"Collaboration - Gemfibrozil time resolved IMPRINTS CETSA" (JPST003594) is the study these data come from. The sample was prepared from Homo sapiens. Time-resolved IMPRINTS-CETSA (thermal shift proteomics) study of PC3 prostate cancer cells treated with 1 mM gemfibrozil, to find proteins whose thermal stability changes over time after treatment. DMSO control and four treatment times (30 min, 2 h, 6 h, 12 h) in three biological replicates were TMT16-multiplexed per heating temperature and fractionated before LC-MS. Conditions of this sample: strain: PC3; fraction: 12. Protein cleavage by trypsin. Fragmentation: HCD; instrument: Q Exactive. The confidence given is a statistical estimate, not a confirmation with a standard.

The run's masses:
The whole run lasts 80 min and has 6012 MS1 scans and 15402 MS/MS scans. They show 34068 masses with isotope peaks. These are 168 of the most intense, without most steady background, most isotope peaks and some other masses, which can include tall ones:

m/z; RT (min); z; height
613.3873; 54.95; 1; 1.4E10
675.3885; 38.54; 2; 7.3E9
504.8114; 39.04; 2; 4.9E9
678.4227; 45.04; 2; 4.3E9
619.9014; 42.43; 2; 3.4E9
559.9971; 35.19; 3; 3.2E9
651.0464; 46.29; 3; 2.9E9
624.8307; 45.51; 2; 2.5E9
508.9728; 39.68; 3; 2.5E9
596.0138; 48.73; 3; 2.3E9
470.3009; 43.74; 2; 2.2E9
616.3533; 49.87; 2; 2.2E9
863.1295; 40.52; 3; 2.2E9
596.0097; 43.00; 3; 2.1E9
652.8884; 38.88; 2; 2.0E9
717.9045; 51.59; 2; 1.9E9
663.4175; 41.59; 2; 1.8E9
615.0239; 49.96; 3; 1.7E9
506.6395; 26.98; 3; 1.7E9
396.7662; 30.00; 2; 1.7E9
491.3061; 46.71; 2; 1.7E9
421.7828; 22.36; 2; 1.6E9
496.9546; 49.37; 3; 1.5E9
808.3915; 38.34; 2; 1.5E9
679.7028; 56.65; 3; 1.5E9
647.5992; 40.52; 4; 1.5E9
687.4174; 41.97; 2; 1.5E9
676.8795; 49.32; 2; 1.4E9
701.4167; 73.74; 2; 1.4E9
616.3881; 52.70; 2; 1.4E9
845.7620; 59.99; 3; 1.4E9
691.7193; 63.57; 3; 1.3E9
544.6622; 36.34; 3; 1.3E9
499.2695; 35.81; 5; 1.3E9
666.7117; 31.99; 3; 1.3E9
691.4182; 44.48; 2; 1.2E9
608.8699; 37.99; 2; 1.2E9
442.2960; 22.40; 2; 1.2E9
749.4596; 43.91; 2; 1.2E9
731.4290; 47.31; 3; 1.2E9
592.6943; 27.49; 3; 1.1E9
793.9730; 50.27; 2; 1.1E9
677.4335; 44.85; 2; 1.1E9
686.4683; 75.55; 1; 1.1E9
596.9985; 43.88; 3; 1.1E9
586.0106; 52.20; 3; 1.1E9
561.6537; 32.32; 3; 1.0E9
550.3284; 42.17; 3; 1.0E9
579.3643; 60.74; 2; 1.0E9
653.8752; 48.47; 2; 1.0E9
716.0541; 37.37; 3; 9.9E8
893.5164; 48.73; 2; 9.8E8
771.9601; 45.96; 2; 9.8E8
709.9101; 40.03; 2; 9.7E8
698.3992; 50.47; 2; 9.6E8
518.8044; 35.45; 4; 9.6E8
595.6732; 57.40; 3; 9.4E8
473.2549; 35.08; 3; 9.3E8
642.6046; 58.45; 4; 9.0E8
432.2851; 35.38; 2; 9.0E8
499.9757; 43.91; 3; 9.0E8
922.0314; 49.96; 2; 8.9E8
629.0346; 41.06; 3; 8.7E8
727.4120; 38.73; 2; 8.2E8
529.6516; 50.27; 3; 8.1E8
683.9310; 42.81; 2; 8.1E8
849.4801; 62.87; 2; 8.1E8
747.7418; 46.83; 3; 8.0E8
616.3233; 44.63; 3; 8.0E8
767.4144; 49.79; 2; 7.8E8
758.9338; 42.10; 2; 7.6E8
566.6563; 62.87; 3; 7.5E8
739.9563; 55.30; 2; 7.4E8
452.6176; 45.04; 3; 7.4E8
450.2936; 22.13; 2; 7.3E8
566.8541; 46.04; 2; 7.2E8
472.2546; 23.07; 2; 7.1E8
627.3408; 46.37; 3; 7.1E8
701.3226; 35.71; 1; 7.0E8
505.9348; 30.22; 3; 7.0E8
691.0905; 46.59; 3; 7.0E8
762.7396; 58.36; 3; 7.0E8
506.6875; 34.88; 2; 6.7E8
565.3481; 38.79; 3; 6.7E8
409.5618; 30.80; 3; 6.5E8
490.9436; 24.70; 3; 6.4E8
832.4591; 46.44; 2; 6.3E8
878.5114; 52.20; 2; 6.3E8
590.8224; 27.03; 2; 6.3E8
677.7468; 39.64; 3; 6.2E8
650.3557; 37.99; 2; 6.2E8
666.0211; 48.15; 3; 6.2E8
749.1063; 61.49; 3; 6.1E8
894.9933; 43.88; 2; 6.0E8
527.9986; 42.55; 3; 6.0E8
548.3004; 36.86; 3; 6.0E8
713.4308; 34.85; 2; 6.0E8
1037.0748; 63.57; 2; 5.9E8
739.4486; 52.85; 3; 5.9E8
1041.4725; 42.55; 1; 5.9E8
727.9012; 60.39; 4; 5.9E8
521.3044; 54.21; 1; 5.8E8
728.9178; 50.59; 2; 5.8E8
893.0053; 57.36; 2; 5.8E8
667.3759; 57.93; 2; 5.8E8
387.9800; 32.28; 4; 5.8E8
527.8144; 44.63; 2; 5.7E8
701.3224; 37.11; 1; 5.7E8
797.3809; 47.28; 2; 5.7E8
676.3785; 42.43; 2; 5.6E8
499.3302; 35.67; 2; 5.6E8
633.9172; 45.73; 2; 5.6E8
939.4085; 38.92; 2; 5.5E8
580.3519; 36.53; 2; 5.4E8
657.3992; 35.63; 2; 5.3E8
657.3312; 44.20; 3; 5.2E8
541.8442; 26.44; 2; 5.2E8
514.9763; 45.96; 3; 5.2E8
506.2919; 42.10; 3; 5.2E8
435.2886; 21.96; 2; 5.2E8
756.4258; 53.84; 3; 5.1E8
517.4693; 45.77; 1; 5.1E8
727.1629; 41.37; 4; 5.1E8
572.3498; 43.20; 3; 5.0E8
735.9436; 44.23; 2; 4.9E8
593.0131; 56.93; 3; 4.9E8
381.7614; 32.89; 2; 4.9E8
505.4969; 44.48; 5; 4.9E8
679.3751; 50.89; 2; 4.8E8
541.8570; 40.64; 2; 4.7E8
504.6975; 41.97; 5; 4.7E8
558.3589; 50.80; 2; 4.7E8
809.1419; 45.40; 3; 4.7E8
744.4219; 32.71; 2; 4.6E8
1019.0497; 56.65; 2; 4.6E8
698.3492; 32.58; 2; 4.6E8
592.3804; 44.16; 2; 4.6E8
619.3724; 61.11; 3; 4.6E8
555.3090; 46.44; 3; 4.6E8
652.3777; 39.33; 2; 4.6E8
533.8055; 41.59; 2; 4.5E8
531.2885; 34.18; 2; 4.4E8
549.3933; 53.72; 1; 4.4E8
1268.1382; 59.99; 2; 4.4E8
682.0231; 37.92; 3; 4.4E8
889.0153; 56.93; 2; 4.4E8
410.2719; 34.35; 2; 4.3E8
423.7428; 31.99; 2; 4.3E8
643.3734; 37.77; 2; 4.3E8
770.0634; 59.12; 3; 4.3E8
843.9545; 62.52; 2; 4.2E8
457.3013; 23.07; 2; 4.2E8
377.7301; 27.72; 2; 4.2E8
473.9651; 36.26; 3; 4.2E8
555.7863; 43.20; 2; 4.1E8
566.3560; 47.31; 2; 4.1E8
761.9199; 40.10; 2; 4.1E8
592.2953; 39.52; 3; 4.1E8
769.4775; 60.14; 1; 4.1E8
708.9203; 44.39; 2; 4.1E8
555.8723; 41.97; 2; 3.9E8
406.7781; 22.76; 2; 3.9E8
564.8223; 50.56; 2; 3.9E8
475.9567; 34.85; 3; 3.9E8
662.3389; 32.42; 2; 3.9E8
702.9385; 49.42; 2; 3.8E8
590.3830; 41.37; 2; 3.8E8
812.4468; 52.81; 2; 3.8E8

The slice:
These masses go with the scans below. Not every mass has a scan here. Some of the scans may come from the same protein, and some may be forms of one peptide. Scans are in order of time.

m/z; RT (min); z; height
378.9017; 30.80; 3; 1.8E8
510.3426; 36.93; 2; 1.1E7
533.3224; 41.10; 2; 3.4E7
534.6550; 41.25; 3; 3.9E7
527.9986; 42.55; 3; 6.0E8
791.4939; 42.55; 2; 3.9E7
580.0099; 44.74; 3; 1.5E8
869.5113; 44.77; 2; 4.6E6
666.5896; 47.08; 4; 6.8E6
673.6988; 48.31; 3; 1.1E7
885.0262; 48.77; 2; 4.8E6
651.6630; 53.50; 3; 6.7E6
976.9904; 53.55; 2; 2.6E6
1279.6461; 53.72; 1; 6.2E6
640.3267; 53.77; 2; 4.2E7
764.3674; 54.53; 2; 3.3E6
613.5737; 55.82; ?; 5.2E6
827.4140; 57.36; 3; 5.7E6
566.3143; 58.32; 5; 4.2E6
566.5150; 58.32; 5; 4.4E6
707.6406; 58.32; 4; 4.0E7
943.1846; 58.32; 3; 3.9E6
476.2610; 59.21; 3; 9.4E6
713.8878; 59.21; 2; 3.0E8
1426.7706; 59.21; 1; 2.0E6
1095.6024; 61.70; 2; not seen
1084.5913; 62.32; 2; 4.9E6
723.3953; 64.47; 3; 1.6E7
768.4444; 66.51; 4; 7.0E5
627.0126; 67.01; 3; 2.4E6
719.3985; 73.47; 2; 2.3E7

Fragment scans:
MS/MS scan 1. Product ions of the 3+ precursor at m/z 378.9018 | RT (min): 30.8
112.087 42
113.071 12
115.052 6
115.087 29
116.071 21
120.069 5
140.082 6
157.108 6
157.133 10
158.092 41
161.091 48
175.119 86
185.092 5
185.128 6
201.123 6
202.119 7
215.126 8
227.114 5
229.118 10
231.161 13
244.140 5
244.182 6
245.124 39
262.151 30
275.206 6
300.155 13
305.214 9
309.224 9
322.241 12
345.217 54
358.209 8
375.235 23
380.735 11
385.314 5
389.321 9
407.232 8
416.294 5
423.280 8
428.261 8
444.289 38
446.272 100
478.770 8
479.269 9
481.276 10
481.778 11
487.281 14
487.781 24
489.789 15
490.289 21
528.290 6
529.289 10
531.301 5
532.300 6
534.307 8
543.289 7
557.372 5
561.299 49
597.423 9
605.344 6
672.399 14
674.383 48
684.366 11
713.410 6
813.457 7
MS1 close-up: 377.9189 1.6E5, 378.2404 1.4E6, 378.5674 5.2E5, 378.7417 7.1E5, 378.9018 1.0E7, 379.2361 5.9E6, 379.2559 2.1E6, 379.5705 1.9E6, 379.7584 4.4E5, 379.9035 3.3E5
Shortlist:
1. [TMTpro]-RLDALSR (almost certain, 99%)
From: Retinaldehyde dehydrogenase 3 (ALDH1A3, P47895)
Marked peaks: immonium R-NH3 at 112.09, y1-H2O at 157.11, internal AL-CO at 157.13, y1-NH3 at 158.09, y1 at 175.12, internal AL at 185.13, internal LS at 201.12, y4-NH3++ at 215.13, internal LD at 229.12, b1++ at 231.16, y2-H2O at 244.14, y2-NH3 at 245.12, y2 at 262.15, internal LDA at 300.16, intact tag at 305.21, b3++ at 345.22, y3-NH3 at 358.21, y3 at 375.24, b4++ at 380.74, y4-H2O at 428.26, y4 at 446.27, y5-H2O at 543.29, b2-NH3 at 557.37, y5 at 561.30, b3-NH3 at 672.40, y6 at 674.38

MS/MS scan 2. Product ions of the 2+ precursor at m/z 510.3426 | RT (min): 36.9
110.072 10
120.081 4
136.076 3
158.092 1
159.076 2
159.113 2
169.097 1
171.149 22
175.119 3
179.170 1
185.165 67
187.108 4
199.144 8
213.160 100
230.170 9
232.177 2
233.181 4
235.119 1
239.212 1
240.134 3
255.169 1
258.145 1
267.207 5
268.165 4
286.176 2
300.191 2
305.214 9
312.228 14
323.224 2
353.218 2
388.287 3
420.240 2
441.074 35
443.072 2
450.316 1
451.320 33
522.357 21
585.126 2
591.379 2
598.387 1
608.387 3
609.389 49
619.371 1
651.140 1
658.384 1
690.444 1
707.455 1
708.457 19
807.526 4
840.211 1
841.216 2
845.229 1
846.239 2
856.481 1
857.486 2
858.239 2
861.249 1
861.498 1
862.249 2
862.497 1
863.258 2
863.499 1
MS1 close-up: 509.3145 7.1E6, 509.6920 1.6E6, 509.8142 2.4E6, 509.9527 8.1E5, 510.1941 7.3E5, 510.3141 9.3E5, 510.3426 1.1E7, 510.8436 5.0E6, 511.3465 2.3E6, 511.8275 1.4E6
Shortlist:
1. VLVVSAK[TMTpro] (almost certain, 98%)
From: BolA-like protein 2 (BOLA2, Q9H3K6)
Marked peaks: internal SA at 159.08, internal VS-CO at 159.11, internal VS-H2O at 169.10, internal VV-CO at 171.15, a2 at 185.17, internal VS at 187.11, internal VV at 199.14, b2 at 213.16, internal VSA-H2O at 240.13, internal VSA at 258.15, internal VVS-H2O at 268.17, internal VVS at 286.18, intact tag at 305.21, b3 at 312.23, y1 at 451.32, y2 at 522.36, y3-H2O at 591.38, y3 at 609.39, y4-H2O at 690.44, y4 at 708.46, y5 at 807.53

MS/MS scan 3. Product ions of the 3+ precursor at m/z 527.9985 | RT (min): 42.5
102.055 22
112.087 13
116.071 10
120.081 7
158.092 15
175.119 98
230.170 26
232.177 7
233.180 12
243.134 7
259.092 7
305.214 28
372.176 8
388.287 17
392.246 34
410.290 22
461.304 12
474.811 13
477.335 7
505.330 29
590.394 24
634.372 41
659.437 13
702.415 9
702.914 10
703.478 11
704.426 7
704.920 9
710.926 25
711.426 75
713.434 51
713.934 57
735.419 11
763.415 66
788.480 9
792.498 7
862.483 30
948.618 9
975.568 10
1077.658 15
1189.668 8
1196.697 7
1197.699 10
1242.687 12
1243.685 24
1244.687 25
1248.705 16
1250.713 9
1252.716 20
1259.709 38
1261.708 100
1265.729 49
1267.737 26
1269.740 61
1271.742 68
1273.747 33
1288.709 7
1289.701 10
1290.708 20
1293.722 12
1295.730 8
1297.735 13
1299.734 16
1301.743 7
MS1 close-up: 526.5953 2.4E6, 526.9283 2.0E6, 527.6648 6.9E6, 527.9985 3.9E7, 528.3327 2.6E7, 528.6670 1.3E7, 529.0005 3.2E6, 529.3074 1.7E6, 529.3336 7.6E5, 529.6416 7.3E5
Shortlist:
1. [TMTpro]-SIEEVIK[TMTpro]R (almost certain, 99%)
From: Retinaldehyde dehydrogenase 3 (ALDH1A3, P47895)
Marked peaks: immonium E at 102.06, immonium R-NH3 at 112.09, y1-NH3 at 158.09, y1 at 175.12, intact tag at 305.21, internal IEE at 372.18, b1 at 392.25, y4++ at 410.29, y5++ at 474.81, a2 at 477.34, b2 at 505.33, y2-NH3 at 590.39, b3 at 634.37, y3-NH3 at 703.48, a4 at 735.42, b4 at 763.42, b5 at 862.48, y5 at 948.62, b6 at 975.57, y6 at 1077.66

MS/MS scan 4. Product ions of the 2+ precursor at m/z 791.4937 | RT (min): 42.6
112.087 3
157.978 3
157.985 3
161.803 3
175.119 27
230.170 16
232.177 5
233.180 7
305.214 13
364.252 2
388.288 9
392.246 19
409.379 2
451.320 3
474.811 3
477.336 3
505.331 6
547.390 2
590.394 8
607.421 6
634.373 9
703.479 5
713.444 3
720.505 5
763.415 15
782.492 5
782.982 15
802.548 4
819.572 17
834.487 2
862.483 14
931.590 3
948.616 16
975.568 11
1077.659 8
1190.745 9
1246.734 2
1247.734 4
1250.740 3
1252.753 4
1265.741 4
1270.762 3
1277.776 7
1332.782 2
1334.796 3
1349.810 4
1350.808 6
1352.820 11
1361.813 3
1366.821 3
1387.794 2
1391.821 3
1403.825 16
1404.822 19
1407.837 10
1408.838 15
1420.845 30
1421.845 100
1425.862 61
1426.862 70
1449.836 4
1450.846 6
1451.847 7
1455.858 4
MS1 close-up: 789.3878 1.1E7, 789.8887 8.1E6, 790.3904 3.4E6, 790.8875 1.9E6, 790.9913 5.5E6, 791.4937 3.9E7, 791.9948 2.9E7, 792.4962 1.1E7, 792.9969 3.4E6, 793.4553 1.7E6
The same neutral mass as scan 3, at another charge and at about the same time. Shared peaks include that scan's b3, b4, b5, b6, y1, y5, y5++ and y6.
Shortlist:
1. [TMTpro]-SIEEVIK[TMTpro]R (almost certain, 99%)
From: Retinaldehyde dehydrogenase 3 (ALDH1A3, P47895)
Marked peaks: immonium R-NH3 at 112.09, y1 at 175.12, intact tag at 305.21, a1 at 364.25, b1 at 392.25, y5++ at 474.81, a2 at 477.34, b2 at 505.33, y2-NH3 at 590.39, y2 at 607.42, b3 at 634.37, y3-NH3 at 703.48, y3 at 720.51, b4 at 763.42, p-H2O++ at 782.49, p-NH3++ at 782.98, y4-NH3 at 802.55, y4 at 819.57, a5 at 834.49, b5 at 862.48, y5-NH3 at 931.59, y5 at 948.62, b6 at 975.57, y6 at 1077.66, y7 at 1190.75

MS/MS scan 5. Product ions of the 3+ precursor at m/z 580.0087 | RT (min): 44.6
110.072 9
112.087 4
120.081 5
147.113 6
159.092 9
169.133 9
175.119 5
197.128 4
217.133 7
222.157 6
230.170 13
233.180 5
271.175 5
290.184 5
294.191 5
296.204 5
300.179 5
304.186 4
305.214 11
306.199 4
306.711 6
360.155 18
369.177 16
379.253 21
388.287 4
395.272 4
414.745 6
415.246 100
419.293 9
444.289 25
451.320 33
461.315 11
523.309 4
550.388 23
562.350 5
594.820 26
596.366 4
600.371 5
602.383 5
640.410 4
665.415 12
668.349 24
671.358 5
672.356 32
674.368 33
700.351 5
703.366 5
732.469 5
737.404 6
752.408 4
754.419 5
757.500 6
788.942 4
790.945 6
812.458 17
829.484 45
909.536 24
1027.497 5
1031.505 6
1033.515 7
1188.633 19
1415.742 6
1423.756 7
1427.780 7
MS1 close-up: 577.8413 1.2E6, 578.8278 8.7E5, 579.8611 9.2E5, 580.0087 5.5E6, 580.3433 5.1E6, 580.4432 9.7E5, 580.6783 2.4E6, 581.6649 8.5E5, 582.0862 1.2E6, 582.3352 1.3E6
Shortlist:
1. [TMTpro]-RPVGDPFDVK[TMTpro] (almost certain, 99%)
From: Retinaldehyde dehydrogenase 3 (ALDH1A3, P47895)
Marked peaks: immonium R-NH3 at 112.09, immonium F at 120.08, internal PV-CO at 169.13, internal PV at 197.13, b2-NH3++ at 271.18, intact tag at 305.21, internal DPF at 360.16, internal PVGD at 369.18, b5++ at 415.25, y1 at 451.32, b1 at 461.32, y2 at 550.39, b8++ at 594.82, b3-NH3 at 640.41, y3 at 665.42, b5-NH3 at 812.46, b5 at 829.48, y5 at 909.54, b8 at 1188.63

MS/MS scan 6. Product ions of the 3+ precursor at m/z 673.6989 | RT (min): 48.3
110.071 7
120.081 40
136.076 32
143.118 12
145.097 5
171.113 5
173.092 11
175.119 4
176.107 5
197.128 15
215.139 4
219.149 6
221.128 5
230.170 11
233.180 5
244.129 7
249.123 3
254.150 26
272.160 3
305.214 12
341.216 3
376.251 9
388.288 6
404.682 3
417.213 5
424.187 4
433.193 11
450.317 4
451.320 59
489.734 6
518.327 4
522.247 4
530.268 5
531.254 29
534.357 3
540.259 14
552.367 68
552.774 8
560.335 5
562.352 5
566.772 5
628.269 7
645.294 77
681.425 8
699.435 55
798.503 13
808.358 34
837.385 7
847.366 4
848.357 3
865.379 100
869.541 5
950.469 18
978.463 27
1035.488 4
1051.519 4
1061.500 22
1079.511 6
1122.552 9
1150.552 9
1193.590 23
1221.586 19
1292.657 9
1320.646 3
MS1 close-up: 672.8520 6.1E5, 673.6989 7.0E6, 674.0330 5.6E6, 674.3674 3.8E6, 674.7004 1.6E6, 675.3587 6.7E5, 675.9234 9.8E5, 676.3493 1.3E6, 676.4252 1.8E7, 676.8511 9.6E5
Shortlist:
1. RANSTDYGLTAAVFTK[TMTpro] (almost certain, 99%)
From: Retinaldehyde dehydrogenase 3 (ALDH1A3, P47895)
Marked peaks: immonium F at 120.08, immonium Y at 136.08, internal GL-CO at 143.12, internal TA-CO at 145.10, internal GL at 171.11, internal TA at 173.09, internal LT-H2O at 197.13, internal LT at 215.14, internal FT-CO at 221.13, internal TAA at 244.13, internal FT at 249.12, internal GLT-H2O at 254.15, internal GLT at 272.16, intact tag at 305.21, y3-H2O++ at 341.22, b7++ at 404.68, b8-H2O++ at 424.19, b8++ at 433.19, y1 at 451.32, b9++ at 489.73, b5 at 530.27, b10-H2O++ at 531.25, y2-H2O at 534.36, b10++ at 540.26, y2 at 552.37, b11-H2O++ at 566.77, b6-NH3 at 628.27, b6 at 645.29, y3-H2O at 681.43, y3 at 699.44, y4 at 798.50, b7 at 808.36, a8 at 837.39, b8-H2O at 847.37, b8-NH3 at 848.36, b8 at 865.38, y5 at 869.54, a9 at 950.47, b9 at 978.46, a10 at 1051.52, b10-H2O at 1061.50, b10 at 1079.51, a11 at 1122.55, b11 at 1150.55, a12 at 1193.59, b12 at 1221.59, a13 at 1292.66, b13 at 1320.65

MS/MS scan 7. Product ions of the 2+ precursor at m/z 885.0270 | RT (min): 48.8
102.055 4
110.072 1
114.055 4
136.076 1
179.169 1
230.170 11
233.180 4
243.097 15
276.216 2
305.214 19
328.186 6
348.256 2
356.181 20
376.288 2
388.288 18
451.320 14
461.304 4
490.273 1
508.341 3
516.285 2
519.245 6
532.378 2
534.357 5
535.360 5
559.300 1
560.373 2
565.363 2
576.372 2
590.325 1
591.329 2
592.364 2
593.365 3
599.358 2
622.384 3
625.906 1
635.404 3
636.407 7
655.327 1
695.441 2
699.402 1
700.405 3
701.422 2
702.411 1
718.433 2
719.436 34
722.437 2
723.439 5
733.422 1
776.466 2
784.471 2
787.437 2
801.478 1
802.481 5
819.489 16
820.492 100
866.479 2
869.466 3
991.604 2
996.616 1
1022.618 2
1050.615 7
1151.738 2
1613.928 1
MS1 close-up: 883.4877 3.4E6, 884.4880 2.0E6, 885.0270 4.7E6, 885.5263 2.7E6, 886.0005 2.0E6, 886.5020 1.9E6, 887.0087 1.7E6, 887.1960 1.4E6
Shortlist:
1. [Acetyl]-AELYVK[TMTpro]PGNK[TMTpro] (almost certain, 99%)
From: Steroid receptor RNA activator 1 (SRA1, Q9HD15)
Marked peaks: immonium E at 102.06, b1 at 114.06, immonium Y at 136.08, b2 at 243.10, intact tag at 305.21, a3 at 328.19, b3 at 356.18, y1 at 451.32, b4 at 519.25, y2 at 565.36, y5++ at 576.37, y3 at 622.38, y6++ at 625.91, internal YVK[TMTpro] at 695.44, y4-H2O at 701.42, y4-NH3 at 702.41, y4 at 719.44, y9-H2O++ at 819.49, a6 at 1022.62, b6 at 1050.62, y5 at 1151.74

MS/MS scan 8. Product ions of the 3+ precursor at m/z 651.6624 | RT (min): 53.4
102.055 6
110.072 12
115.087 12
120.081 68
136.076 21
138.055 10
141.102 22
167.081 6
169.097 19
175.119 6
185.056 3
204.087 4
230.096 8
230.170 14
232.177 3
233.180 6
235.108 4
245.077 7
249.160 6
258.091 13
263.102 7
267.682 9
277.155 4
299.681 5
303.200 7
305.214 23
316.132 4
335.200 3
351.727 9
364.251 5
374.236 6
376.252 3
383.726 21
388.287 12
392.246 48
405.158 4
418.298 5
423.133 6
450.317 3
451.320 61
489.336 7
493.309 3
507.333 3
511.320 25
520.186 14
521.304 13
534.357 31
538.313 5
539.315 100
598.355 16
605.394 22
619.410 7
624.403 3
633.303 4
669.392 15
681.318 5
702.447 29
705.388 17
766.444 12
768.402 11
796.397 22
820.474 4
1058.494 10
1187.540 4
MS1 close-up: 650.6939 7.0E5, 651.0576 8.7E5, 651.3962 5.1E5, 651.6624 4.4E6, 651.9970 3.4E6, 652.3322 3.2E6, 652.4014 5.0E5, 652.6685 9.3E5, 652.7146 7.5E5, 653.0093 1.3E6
Shortlist:
1. [TMTpro]-SFPC[Carbamidomethyl]FDEPAM[Oxidation]K[TMTpro] (almost certain, 99%)
From: Aminopeptidase N (ANPEP, P15144)
Marked peaks: immonium E at 102.06, immonium F at 120.08, internal PA-CO at 141.10, internal PA at 169.10, internal PC[Carbamidomethyl]-CO at 230.10, internal FD-CO at 235.11, internal DE at 245.08, internal PC[Carbamidomethyl] at 258.09, internal FD at 263.10, y2-CH4SO++ at 267.68, y2++ at 299.68, y3-CH4SO++ at 303.20, intact tag at 305.21, internal PAM[Oxidation] at 316.13, y3++ at 335.20, y4-CH4SO++ at 351.73, a1 at 364.25, y4++ at 383.73, b1 at 392.25, internal FPC[Carbamidomethyl] at 405.16, internal C[Carbamidomethyl]FD at 423.13, y1 at 451.32, a2 at 511.32, internal PC[Carbamidomethyl]FD at 520.19, b2-H2O at 521.30, y2-CH4SO at 534.36, b2 at 539.32, y2 at 598.36, y3-CH4SO at 605.39, y3 at 669.39, y4-CH4SO at 702.45, y4 at 766.44, a4 at 768.40, b4 at 796.40, b6 at 1058.49, b7 at 1187.54

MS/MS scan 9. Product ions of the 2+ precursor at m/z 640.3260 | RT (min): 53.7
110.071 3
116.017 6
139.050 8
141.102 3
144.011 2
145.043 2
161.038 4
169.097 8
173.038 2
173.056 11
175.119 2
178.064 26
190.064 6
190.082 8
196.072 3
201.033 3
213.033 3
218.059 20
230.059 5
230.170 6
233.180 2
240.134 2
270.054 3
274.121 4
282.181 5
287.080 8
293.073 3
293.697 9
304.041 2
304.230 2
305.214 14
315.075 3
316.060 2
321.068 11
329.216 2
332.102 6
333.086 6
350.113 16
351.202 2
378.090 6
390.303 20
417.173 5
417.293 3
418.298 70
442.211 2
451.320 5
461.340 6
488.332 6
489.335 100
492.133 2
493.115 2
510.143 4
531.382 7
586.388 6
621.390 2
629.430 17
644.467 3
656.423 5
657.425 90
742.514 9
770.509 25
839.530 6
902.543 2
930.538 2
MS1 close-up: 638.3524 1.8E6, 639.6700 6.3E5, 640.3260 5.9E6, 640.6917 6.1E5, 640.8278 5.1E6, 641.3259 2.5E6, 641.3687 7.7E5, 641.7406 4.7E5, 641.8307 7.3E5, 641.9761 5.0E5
Shortlist:
1. [TMTpro]-LAPALC[Carbamidomethyl]C[Carbamidomethyl]GN (almost certain, 99%)
From: Retinaldehyde dehydrogenase 3 (ALDH1A3, P47895) (or a close relative)
Marked peaks: internal AP-CO at 141.10, internal AP at 169.10, y2-NH3 at 173.06, internal C[Carbamidomethyl]G-CO at 190.06, y2 at 190.08, internal C[Carbamidomethyl]G at 218.06, internal APA at 240.13, internal LC[Carbamidomethyl] at 274.12, internal PAL at 282.18, internal C[Carbamidomethyl]C[Carbamidomethyl]-CO at 293.07, intact tag at 305.21, internal C[Carbamidomethyl]C[Carbamidomethyl] at 321.07, y3-H2O at 332.10, y3-NH3 at 333.09, y3 at 350.11, internal C[Carbamidomethyl]C[Carbamidomethyl]G at 378.09, a1 at 390.30, b1 at 418.30, internal PALC[Carbamidomethyl] at 442.21, a2 at 461.34, b2 at 489.34, y4-H2O at 492.13, y4-NH3 at 493.12, y4 at 510.14, b3 at 586.39, a4 at 629.43, b4 at 657.43, a5 at 742.51, b5 at 770.51, a6 at 902.54, b6 at 930.54

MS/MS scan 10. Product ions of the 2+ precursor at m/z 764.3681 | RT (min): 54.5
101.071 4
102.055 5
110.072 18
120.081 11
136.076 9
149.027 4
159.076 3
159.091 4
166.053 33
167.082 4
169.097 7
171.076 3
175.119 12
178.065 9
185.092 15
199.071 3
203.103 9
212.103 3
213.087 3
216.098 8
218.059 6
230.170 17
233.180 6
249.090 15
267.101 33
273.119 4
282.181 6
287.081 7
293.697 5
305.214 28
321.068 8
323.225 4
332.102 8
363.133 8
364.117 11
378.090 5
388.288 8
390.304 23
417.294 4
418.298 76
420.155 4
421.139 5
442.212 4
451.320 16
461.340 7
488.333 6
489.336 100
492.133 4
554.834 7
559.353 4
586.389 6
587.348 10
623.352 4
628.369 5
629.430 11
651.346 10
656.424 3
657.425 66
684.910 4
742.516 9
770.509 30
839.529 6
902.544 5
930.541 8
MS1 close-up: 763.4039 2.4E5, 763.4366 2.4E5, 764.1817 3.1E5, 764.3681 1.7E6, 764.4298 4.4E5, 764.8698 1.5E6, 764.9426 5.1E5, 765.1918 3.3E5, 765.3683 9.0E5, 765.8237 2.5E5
Relative to scan 9, the neutral mass is about 248.08 Da heavier. The peaks in common include scan 9's b1, b2, b3, b4, b5 and b6.
Shortlist:
1. [TMTpro]-LAPALC[Carbamidomethyl]C[Carbamidomethyl]GNTM[Oxidation] (almost certain, 99%)
From: Retinaldehyde dehydrogenase 3 (ALDH1A3, P47895)
Marked peaks: y1-CH4SO at 102.06, y1 at 166.05, internal AP at 169.10, y2-CH4SO at 203.10, internal NT at 216.10, internal C[Carbamidomethyl]G at 218.06, y2-H2O at 249.09, y2 at 267.10, internal GNT at 273.12, internal PAL at 282.18, intact tag at 305.21, internal C[Carbamidomethyl]C[Carbamidomethyl] at 321.07, internal C[Carbamidomethyl]GN at 332.10, y3-H2O at 363.13, y3-NH3 at 364.12, internal C[Carbamidomethyl]C[Carbamidomethyl]G at 378.09, a1 at 390.30, b1 at 418.30, y4-H2O at 420.16, y4-NH3 at 421.14, internal PALC[Carbamidomethyl] at 442.21, a2 at 461.34, b2 at 489.34, internal C[Carbamidomethyl]C[Carbamidomethyl]GN at 492.13, b3 at 586.39, a4 at 629.43, b4 at 657.43, a5 at 742.52, b5 at 770.51, a6 at 902.54, b6 at 930.54

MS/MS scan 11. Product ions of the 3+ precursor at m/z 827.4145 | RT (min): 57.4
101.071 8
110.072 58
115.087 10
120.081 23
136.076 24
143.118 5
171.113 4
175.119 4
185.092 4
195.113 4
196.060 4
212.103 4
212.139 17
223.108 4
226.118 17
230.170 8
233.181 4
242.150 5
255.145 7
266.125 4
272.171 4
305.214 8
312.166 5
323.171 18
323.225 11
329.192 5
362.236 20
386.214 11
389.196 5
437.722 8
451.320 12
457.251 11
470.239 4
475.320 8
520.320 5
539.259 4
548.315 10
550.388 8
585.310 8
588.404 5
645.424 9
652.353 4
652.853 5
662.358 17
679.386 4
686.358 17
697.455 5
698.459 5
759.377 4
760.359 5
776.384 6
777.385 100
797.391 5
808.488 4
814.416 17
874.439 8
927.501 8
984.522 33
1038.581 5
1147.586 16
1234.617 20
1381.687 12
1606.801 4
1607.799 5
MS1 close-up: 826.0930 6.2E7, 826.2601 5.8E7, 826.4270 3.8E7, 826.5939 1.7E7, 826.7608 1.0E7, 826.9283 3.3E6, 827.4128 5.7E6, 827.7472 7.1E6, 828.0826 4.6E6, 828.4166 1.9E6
Shortlist:
1. [TMTpro]-GWNDPPQFSYGLQTQAGGPR (almost certain, 99%)
From: Steroid receptor RNA activator 1 (SRA1, Q9HD15)
Marked peaks: immonium Q at 101.07, immonium F at 120.08, immonium Y at 136.08, internal GL-CO at 143.12, internal GL at 171.11, y1 at 175.12, internal PP at 195.11, internal GGP at 212.10, internal PQ at 226.12, internal LQ at 242.15, y2-NH3 at 255.15, y2 at 272.17, intact tag at 305.21, y3-NH3 at 312.17, internal PPQ at 323.17, y3 at 329.19, b1 at 362.24, y4 at 386.21, y5 at 457.25, internal PPQF at 470.24, a2 at 520.32, b2 at 548.32, y6 at 585.31, b3 at 662.36, y7 at 686.36, b4-H2O at 759.38, b4-NH3 at 760.36, b4 at 777.39, y8-NH3 at 797.39, y8 at 814.42, b5 at 874.44, y9 at 927.50, y10 at 984.52, y11 at 1147.59, y12 at 1234.62, y13 at 1381.69, y15 at 1606.80, y15 M+1 at 1607.80

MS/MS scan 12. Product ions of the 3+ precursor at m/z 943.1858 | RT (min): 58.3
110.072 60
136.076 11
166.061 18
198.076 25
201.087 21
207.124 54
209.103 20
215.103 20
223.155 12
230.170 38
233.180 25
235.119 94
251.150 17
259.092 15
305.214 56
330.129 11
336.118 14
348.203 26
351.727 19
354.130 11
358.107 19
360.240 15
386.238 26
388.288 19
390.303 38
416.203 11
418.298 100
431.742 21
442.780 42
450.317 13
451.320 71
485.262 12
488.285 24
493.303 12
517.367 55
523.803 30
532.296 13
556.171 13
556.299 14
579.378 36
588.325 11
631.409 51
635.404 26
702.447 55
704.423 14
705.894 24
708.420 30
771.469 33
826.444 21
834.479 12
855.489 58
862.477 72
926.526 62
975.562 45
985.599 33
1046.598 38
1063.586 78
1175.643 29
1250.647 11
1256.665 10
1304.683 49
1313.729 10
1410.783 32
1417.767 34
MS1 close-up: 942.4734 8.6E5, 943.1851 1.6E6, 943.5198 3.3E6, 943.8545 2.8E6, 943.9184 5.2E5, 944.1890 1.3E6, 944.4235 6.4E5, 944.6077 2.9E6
Shortlist:
1. [TMTpro]-LVNAC[Carbamidomethyl]LAEELPHIHAFEQK[TMTpro] (almost certain, 99%)
From: BolA-like protein 2 (BOLA2, Q9H3K6)
Marked peaks: immonium H at 110.07, internal AE at 201.09, internal PH-CO at 207.12, internal HA at 209.10, internal HI-CO at 223.16, internal PH at 235.12, internal HI at 251.15, internal EE at 259.09, intact tag at 305.21, internal AEE at 330.13, internal LPH at 348.20, a1 at 390.30, b1 at 418.30, y1 at 451.32, internal PHIH at 485.26, b2 at 517.37, y6++ at 532.30, internal PHIHA at 556.30, y2 at 579.38, b3 at 631.41, b4 at 702.45, y9++ at 705.89, y3 at 708.42, b12++ at 826.44, a5 at 834.48, y4 at 855.49, b5 at 862.48, y5 at 926.53, b6 at 975.56, b7 at 1046.60, y6 at 1063.59, b8 at 1175.64, b9 at 1304.68, y8 at 1313.73, y9 at 1410.78, b10 at 1417.77

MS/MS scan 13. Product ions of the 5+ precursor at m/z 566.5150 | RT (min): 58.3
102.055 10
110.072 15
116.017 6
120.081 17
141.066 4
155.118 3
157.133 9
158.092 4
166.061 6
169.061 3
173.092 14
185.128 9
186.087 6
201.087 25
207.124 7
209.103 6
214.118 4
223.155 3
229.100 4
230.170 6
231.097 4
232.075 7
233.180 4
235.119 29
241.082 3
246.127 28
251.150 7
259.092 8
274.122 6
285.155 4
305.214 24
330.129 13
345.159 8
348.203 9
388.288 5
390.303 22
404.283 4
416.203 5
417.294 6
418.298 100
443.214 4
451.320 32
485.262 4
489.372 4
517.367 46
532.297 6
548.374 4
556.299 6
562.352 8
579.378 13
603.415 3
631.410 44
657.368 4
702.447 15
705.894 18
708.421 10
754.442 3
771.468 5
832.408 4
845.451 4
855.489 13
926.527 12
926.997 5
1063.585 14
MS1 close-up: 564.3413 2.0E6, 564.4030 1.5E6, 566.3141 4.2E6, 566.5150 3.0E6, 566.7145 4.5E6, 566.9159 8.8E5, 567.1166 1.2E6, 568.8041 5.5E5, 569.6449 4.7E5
Shortlist:
1. [TMTpro]-LVNAC[Carbamidomethyl]LAEELPHIHAFEQK[TMTpro] picked at isotope +1 (almost certain, 99%)
From: BolA-like protein 2 (BOLA2, Q9H3K6)
Marked peaks: immonium E at 102.06, immonium H at 110.07, immonium F at 120.08, internal LA-CO at 157.13, internal NA-CO at 158.09, internal AE-CO at 173.09, internal LA at 185.13, internal NA at 186.09, internal AE at 201.09, internal PH-CO at 207.12, internal HA at 209.10, internal VN at 214.12, internal HI-CO at 223.16, internal EE-CO at 231.10, internal AC[Carbamidomethyl] at 232.08, internal PH at 235.12, internal EE-H2O at 241.08, internal C[Carbamidomethyl]L-CO at 246.13, internal HI at 251.15, internal EE at 259.09, internal C[Carbamidomethyl]L at 274.12, internal VNA at 285.16, intact tag at 305.21, internal AEE at 330.13, internal AC[Carbamidomethyl]L at 345.16, internal LPH at 348.20, a1 at 390.30, b1 at 418.30, internal LAEE at 443.21, y1 at 451.32, internal PHIH at 485.26, a2 at 489.37, b2 at 517.37, y6++ at 532.30, internal PHIHA at 556.30, y2-NH3 at 562.35, y2 at 579.38, a3 at 603.42, b3 at 631.41, y8++ at 657.37, b4 at 702.45, y9++ at 705.89, y3 at 708.42, b5-NH3 at 845.45, y4 at 855.49, y5 at 926.53, y13++ at 927.00, y6 at 1063.59

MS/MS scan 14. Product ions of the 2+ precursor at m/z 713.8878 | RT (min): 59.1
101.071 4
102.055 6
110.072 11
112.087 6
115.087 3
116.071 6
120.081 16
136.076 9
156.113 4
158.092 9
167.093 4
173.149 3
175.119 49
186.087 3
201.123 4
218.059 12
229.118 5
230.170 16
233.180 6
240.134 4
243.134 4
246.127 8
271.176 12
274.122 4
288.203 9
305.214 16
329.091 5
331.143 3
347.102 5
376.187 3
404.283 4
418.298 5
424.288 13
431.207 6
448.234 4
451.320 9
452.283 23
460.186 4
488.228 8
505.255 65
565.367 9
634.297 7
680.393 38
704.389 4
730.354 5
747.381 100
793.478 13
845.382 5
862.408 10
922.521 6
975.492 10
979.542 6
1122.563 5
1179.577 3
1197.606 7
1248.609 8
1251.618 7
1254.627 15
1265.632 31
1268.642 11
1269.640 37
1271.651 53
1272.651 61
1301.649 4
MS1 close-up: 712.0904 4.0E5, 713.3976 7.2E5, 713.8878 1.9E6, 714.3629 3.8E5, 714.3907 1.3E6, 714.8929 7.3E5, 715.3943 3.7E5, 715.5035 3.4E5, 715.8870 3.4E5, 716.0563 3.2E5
Shortlist:
1. [TMTpro]-FIDLEGC[Carbamidomethyl]IR (almost certain, 99%)
From: Retinaldehyde dehydrogenase 3 (ALDH1A3, P47895)
Marked peaks: immonium E at 102.06, immonium R-NH3 at 112.09, immonium F at 120.08, y1-NH3 at 158.09, y1 at 175.12, internal ID-CO at 201.12, internal GC[Carbamidomethyl] at 218.06, internal ID at 229.12, internal LE at 243.13, internal C[Carbamidomethyl]I-CO at 246.13, y2-NH3 at 271.18, internal C[Carbamidomethyl]I at 274.12, y2 at 288.20, intact tag at 305.21, internal EGC[Carbamidomethyl]-H2O at 329.09, internal GC[Carbamidomethyl]I at 331.14, internal EGC[Carbamidomethyl] at 347.10, a1 at 424.29, y3-NH3 at 431.21, y3 at 448.23, b1 at 452.28, internal LEGC[Carbamidomethyl] at 460.19, y4-NH3 at 488.23, y4 at 505.26, b2 at 565.37, y5 at 634.30, b3 at 680.39, y6-NH3 at 730.35, y6 at 747.38, b4 at 793.48, y7-NH3 at 845.38, y7 at 862.41, b5 at 922.52, y8 at 975.49, b6 at 979.54

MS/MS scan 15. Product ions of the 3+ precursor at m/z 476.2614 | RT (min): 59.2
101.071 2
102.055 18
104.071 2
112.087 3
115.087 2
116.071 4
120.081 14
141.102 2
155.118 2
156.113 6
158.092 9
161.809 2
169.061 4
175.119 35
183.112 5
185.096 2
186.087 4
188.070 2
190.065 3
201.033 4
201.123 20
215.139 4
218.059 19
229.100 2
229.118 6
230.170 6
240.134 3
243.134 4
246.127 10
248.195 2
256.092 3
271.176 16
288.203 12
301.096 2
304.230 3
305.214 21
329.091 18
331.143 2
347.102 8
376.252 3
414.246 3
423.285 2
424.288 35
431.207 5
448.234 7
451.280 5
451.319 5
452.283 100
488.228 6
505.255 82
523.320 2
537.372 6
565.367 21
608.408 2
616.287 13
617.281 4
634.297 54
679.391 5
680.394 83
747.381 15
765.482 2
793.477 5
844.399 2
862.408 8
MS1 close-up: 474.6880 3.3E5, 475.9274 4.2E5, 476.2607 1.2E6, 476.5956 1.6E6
Same neutral mass as scan 14, at another charge and at about the same time. The peaks in common include scan 14's b4, y1, y2, y3, y4, y5, y6 and y7.
Shortlist:
1. [TMTpro]-FIDLEGC[Carbamidomethyl]IR (almost certain, 99%)
From: Retinaldehyde dehydrogenase 3 (ALDH1A3, P47895)
Marked peaks: immonium E at 102.06, immonium R-NH3 at 112.09, immonium F at 120.08, y1-NH3 at 158.09, y1 at 175.12, internal GC[Carbamidomethyl]-CO at 190.07, internal ID-CO at 201.12, internal LE-CO at 215.14, internal GC[Carbamidomethyl] at 218.06, internal ID at 229.12, internal LE at 243.13, y2-NH3 at 271.18, y2 at 288.20, intact tag at 305.21, internal EGC[Carbamidomethyl]-H2O at 329.09, internal GC[Carbamidomethyl]I at 331.14, internal EGC[Carbamidomethyl] at 347.10, a1 at 424.29, y3-NH3 at 431.21, y3 at 448.23, b1 at 452.28, y4-NH3 at 488.23, y4 at 505.26, a2 at 537.37, b2 at 565.37, y5-H2O at 616.29, y5 at 634.30, b3 at 680.39, y6 at 747.38, a4 at 765.48, b4 at 793.48, y7-H2O at 844.40, y7 at 862.41

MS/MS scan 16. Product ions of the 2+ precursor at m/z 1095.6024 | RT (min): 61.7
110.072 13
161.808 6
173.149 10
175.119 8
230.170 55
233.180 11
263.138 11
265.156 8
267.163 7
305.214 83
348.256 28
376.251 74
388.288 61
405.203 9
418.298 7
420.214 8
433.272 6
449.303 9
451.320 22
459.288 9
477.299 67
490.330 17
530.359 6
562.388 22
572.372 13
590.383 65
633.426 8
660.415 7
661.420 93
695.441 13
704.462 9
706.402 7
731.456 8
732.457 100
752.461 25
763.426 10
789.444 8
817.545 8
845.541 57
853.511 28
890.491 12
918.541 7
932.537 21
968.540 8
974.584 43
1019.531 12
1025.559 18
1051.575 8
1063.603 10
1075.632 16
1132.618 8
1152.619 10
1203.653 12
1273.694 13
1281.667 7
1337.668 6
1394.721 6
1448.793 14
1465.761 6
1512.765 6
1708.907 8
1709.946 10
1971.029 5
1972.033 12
Shortlist:
1. [TMTpro]-ATLAALETM[Oxidation]DTGK[TMTpro]PF (almost certain, 99%)
From: Retinaldehyde dehydrogenase 3 (ALDH1A3, P47895)
Marked peaks: y2 at 263.14, intact tag at 305.21, a1 at 348.26, b1 at 376.25, a2 at 449.30, b2-H2O at 459.29, b2 at 477.30, internal GK[TMTpro] at 490.33, internal K[TMTpro]P at 530.36, a3 at 562.39, b3-H2O at 572.37, b3 at 590.38, a4 at 633.43, b4 at 661.42, y3 at 695.44, a5 at 704.46, internal DTGK[TMTpro] at 706.40, b5 at 732.46, y4 at 752.46, a6 at 817.55, b6 at 845.54, y5 at 853.51, y6 at 968.54, b7 at 974.58, y7-CH4SO at 1051.58, p-CH4SO++ at 1063.60, b8 at 1075.63, y8-CH4SO at 1152.62, b10-CH4SO at 1273.69, y9-CH4SO at 1281.67, y11-NH3 at 1512.77

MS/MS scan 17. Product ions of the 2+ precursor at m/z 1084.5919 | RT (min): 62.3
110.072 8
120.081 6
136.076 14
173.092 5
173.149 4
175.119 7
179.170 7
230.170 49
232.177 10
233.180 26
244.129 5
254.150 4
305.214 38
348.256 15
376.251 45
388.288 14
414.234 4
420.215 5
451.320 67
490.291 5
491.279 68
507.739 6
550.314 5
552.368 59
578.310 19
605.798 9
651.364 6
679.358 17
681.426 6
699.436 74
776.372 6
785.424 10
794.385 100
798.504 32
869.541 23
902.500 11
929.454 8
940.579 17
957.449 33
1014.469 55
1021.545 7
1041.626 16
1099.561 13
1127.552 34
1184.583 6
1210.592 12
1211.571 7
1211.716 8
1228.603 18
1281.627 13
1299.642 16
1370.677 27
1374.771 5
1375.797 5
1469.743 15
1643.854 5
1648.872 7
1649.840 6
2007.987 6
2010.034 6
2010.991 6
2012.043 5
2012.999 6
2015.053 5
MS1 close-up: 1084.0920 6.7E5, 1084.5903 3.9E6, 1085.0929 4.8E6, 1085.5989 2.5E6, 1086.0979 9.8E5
Relative to scan 6, this peptide measures about 149.09 Da heavier. Recurring here: that scan's y1, y2, y3, y4 and y5. Moved by the same mass: scan 6's b5 to 679.36 (b4 here), b6 to 794.39 (b5 here), b7 to 957.45 (b6 here), b8 to 1014.47 (b7 here), b9 to 1127.55 (b8 here).
Shortlist:
1. [TMTpro]-AN[Deamidated]STDYGLTAAVFTK[TMTpro] (almost certain, 99%)
From: Retinaldehyde dehydrogenase 3 (ALDH1A3, P47895)
Marked peaks: immonium F at 120.08, immonium Y at 136.08, internal TA at 173.09, internal TAA at 244.13, intact tag at 305.21, a1 at 348.26, b1 at 376.25, y1 at 451.32, b2 at 491.28, a3 at 550.31, y2 at 552.37, b3 at 578.31, a4 at 651.36, b4 at 679.36, y3-H2O at 681.43, y3 at 699.44, b5-H2O at 776.37, b5 at 794.39, y4 at 798.50, y5 at 869.54, a6 at 929.45, y6 at 940.58, b6 at 957.45, b7 at 1014.47, y7 at 1041.63, a8 at 1099.56, b8 at 1127.55, b9-H2O at 1210.59, b9-NH3 at 1211.57, b9 at 1228.60, b10-H2O at 1281.63, b10 at 1299.64, b11 at 1370.68, b12 at 1469.74

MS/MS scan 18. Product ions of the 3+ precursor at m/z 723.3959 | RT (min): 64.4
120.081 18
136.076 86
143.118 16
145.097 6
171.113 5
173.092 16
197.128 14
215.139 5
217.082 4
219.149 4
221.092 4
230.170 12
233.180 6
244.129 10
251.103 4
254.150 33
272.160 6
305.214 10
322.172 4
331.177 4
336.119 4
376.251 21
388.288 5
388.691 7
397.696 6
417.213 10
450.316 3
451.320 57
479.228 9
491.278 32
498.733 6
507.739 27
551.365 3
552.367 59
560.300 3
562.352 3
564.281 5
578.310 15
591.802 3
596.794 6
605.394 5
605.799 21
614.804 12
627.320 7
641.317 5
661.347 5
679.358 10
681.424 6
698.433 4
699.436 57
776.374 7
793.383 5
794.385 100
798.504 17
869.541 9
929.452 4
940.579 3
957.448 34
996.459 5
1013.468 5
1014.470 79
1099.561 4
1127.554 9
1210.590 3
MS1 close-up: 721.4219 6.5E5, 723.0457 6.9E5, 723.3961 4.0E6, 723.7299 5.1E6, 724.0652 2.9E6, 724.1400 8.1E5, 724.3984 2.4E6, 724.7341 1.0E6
The same neutral mass as scan 17, in a different charge state, but 2 min later. Recurring here: scan 17's b7, b8, y1, y2, y3, y4, y5 and y6.
Shortlist:
1. [TMTpro]-AN[Deamidated]STDYGLTAAVFTK[TMTpro] (almost certain, 99%)
From: Retinaldehyde dehydrogenase 3 (ALDH1A3, P47895)
Marked peaks: immonium F at 120.08, immonium Y at 136.08, internal GL-CO at 143.12, internal TA-CO at 145.10, internal GL at 171.11, internal TA at 173.09, internal LT-H2O at 197.13, internal LT at 215.14, internal TD at 217.08, internal YG at 221.09, internal TAA at 244.13, internal GLT-H2O at 254.15, internal GLT at 272.16, intact tag at 305.21, internal DYG at 336.12, b1 at 376.25, y1 at 451.32, b2 at 491.28, y2 at 552.37, b3-H2O at 560.30, b3 at 578.31, b4-H2O at 661.35, b4 at 679.36, y3-H2O at 681.42, y3 at 699.44, b5-H2O at 776.37, b5 at 794.39, y4 at 798.50, y5 at 869.54, a6 at 929.45, y6 at 940.58, b6 at 957.45, b7-H2O at 996.46, b7 at 1014.47, a8 at 1099.56, b8 at 1127.55, b9-H2O at 1210.59

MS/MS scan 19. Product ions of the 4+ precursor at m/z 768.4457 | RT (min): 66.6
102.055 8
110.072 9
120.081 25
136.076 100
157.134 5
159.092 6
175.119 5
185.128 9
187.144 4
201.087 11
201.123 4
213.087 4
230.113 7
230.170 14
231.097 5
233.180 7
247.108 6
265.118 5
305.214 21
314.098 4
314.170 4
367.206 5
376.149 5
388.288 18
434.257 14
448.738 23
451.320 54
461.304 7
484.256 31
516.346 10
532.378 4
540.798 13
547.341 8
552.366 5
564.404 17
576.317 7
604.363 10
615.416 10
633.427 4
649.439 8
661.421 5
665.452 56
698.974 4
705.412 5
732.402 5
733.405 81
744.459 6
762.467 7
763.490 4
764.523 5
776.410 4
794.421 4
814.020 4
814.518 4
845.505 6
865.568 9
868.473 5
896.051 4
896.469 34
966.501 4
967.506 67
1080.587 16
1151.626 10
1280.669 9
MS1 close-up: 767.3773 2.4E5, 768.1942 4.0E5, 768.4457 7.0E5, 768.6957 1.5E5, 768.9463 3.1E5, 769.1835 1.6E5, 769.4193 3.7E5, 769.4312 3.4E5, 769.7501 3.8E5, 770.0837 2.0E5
Shortlist:
1. [TMTpro]-ELGEYALAEYTEVK[TMTpro]TVTIK[TMTpro] picked at isotope +1 (almost certain, 99%)
From: Retinaldehyde dehydrogenase 3 (ALDH1A3, P47895)
Marked peaks: immonium E at 102.06, immonium Y at 136.08, internal AL-CO at 157.13, internal AL at 185.13, internal AE at 201.09, internal TV at 201.12, internal TE-H2O at 213.09, internal TE at 231.10, internal YT-H2O at 247.11, internal YT at 265.12, intact tag at 305.21, internal LAE at 314.17, b1 at 434.26, y1 at 451.32, internal VK[TMTpro] at 532.38, b2 at 547.34, y2 at 564.40, b3 at 604.36, internal VK[TMTpro]T-H2O at 615.42, internal VK[TMTpro]T at 633.43, y6++ at 649.44, internal EVK[TMTpro] at 661.42, y3 at 665.45, y7++ at 698.97, a4 at 705.41, b4 at 733.41, internal TEVK[TMTpro] at 762.47, y8++ at 763.49, y4 at 764.52, y9++ at 814.02, y9++ M+1 at 814.52, y5 at 865.57, a5 at 868.47, b5 at 896.47, b6 at 967.51, b7 at 1080.59, b8 at 1151.63, b9 at 1280.67

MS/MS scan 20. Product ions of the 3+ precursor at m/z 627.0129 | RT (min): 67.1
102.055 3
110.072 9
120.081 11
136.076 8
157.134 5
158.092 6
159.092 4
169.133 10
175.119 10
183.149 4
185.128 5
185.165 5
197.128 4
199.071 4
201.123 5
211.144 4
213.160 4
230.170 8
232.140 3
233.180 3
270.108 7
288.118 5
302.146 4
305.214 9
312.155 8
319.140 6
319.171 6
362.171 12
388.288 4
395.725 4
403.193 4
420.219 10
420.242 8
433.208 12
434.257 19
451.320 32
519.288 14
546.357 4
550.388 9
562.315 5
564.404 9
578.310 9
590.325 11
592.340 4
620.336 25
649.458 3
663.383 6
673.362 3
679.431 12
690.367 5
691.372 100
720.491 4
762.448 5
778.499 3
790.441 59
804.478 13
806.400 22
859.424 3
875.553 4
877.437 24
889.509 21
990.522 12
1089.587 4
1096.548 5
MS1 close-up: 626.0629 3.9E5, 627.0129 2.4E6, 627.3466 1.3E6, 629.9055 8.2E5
Shortlist:
1. [TMTpro]-EWAVVLADTAVTSGR (almost certain, 99%)
From: SPRY domain-containing protein 4 (SPRYD4, Q8WW59)
Marked peaks: immonium E at 102.06, internal LA-CO at 157.13, y1-NH3 at 158.09, immonium W at 159.09, y1 at 175.12, internal LA at 185.13, internal VL-CO at 185.17, internal VT at 201.12, internal VL at 213.16, y2 at 232.14, internal ADT-H2O at 270.11, internal ADT at 288.12, y3-NH3 at 302.15, intact tag at 305.21, y3 at 319.17, y4-NH3 at 403.19, y4 at 420.22, b1 at 434.26, y5 at 519.29, y6 at 590.33, a2 at 592.34, b2 at 620.34, a3 at 663.38, b3-H2O at 673.36, b3 at 691.37, a4 at 762.45, b4 at 790.44, y8 at 806.40, y9-H2O at 859.42, y9 at 877.44, b5 at 889.51, y10 at 990.52, y11 at 1089.59

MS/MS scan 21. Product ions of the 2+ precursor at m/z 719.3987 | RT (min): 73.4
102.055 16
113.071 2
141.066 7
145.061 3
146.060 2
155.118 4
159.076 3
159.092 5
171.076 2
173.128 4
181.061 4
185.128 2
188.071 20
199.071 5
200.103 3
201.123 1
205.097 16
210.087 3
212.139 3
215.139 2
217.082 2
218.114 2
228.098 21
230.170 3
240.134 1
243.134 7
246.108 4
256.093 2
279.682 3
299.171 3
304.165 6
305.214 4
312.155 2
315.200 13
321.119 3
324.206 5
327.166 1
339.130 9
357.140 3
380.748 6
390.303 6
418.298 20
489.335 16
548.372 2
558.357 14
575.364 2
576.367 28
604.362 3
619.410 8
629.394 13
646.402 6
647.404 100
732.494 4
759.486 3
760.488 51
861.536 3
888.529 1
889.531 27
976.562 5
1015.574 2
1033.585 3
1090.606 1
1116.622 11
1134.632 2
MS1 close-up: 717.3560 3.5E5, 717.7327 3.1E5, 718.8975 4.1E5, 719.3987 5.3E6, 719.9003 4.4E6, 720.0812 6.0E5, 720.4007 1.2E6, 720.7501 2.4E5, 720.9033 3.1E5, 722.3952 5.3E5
Shortlist:
1. [TMTpro]-LASALESGTVW (almost certain, 99%)
From: Retinaldehyde dehydrogenase 3 (ALDH1A3, P47895)
Marked peaks: immonium E at 102.06, internal AS-H2O at 141.07, internal SG at 145.06, internal AS at 159.08, immonium W at 159.09, internal TV-CO at 173.13, internal AL at 185.13, internal ES-H2O at 199.07, internal TV at 201.12, y1 at 205.10, internal LE-CO at 215.14, internal ES at 217.08, internal SGT-H2O at 228.10, internal LE at 243.13, internal SGT at 246.11, y2 at 304.17, intact tag at 305.21, a1 at 390.30, b1 at 418.30, b2 at 489.34, a3 at 548.37, b3-H2O at 558.36, b3 at 576.37, a4 at 619.41, b4-H2O at 629.39, b4 at 647.40, a5 at 732.49, b5 at 760.49, a6 at 861.54, b6 at 889.53, b7 at 976.56, b8-H2O at 1015.57, b8 at 1033.59, b9-H2O at 1116.62, b9 at 1134.63

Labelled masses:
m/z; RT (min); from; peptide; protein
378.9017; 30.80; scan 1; [TMTpro]-RLDALSR; ALDH1A3
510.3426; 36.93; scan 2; VLVVSAK[TMTpro]; BOLA2
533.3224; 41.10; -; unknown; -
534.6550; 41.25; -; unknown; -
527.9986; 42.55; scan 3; [TMTpro]-SIEEVIK[TMTpro]R; ALDH1A3
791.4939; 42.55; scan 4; [TMTpro]-SIEEVIK[TMTpro]R; ALDH1A3
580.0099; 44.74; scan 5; [TMTpro]-RPVGDPFDVK[TMTpro]; ALDH1A3
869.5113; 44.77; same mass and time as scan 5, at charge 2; [TMTpro]-RPVGDPFDVK[TMTpro]; ALDH1A3
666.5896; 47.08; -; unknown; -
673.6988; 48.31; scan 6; RANSTDYGLTAAVFTK[TMTpro]; ALDH1A3
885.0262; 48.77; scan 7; [Acetyl]-AELYVK[TMTpro]PGNK[TMTpro]; SRA1
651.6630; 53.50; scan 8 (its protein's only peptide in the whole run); [TMTpro]-SFPC[Carbamidomethyl]FDEPAM[Oxidation]K[TMTpro]; ANPEP (rests on one peptide)
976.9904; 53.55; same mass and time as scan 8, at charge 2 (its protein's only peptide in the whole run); [TMTpro]-SFPC[Carbamidomethyl]FDEPAM[Oxidation]K[TMTpro]; ANPEP (rests on one peptide)
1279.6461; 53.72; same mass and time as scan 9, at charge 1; [TMTpro]-LAPALC[Carbamidomethyl]C[Carbamidomethyl]GN; ALDH1A3 (or a close relative)
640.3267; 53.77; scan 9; [TMTpro]-LAPALC[Carbamidomethyl]C[Carbamidomethyl]GN; ALDH1A3 (or a close relative)
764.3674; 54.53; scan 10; [TMTpro]-LAPALC[Carbamidomethyl]C[Carbamidomethyl]GNTM[Oxidation]; ALDH1A3
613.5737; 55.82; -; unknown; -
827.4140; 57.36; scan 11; [TMTpro]-GWNDPPQFSYGLQTQAGGPR; SRA1
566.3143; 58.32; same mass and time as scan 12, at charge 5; [TMTpro]-LVNAC[Carbamidomethyl]LAEELPHIHAFEQK[TMTpro]; BOLA2
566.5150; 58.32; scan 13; [TMTpro]-LVNAC[Carbamidomethyl]LAEELPHIHAFEQK[TMTpro] picked at isotope +1; BOLA2
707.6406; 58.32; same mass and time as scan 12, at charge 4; [TMTpro]-LVNAC[Carbamidomethyl]LAEELPHIHAFEQK[TMTpro]; BOLA2
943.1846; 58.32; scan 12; [TMTpro]-LVNAC[Carbamidomethyl]LAEELPHIHAFEQK[TMTpro]; BOLA2
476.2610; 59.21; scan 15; [TMTpro]-FIDLEGC[Carbamidomethyl]IR; ALDH1A3
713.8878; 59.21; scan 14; [TMTpro]-FIDLEGC[Carbamidomethyl]IR; ALDH1A3
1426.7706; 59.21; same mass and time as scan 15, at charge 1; [TMTpro]-FIDLEGC[Carbamidomethyl]IR; ALDH1A3
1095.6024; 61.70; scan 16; [TMTpro]-ATLAALETM[Oxidation]DTGK[TMTpro]PF; ALDH1A3
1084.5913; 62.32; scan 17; [TMTpro]-AN[Deamidated]STDYGLTAAVFTK[TMTpro]; ALDH1A3
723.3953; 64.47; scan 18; [TMTpro]-AN[Deamidated]STDYGLTAAVFTK[TMTpro]; ALDH1A3
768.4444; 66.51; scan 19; [TMTpro]-ELGEYALAEYTEVK[TMTpro]TVTIK[TMTpro] picked at isotope +1; ALDH1A3
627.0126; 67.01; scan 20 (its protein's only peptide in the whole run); [TMTpro]-EWAVVLADTAVTSGR; SPRYD4 (rests on one peptide)
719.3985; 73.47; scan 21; [TMTpro]-LASALESGTVW; ALDH1A3

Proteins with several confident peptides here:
- Scans 1, 3, 4, 5, 6, 9, 10, 14, 15, 16, 17, 18, 19 and 21: 11 peptides of Retinaldehyde dehydrogenase 3 (ALDH1A3, P47895). These scans cover residues 90-96, 112-126, 131-139, 191-201, 341-350, 424-446, 454-464 and 488-506 of its 512 residues. 1 of the peptides could also come from a close relative.
- Scans 2, 12 and 13: 2 peptides of BolA-like protein 2 (BOLA2, Q9H3K6). These scans cover residues 37-43 and 55-73 of its 86 residues.
- Scans 7 and 11: 2 peptides of Steroid receptor RNA activator 1 (SRA1, Q9HD15). These scans cover residues 2-11 and 14-33 of its 224 residues.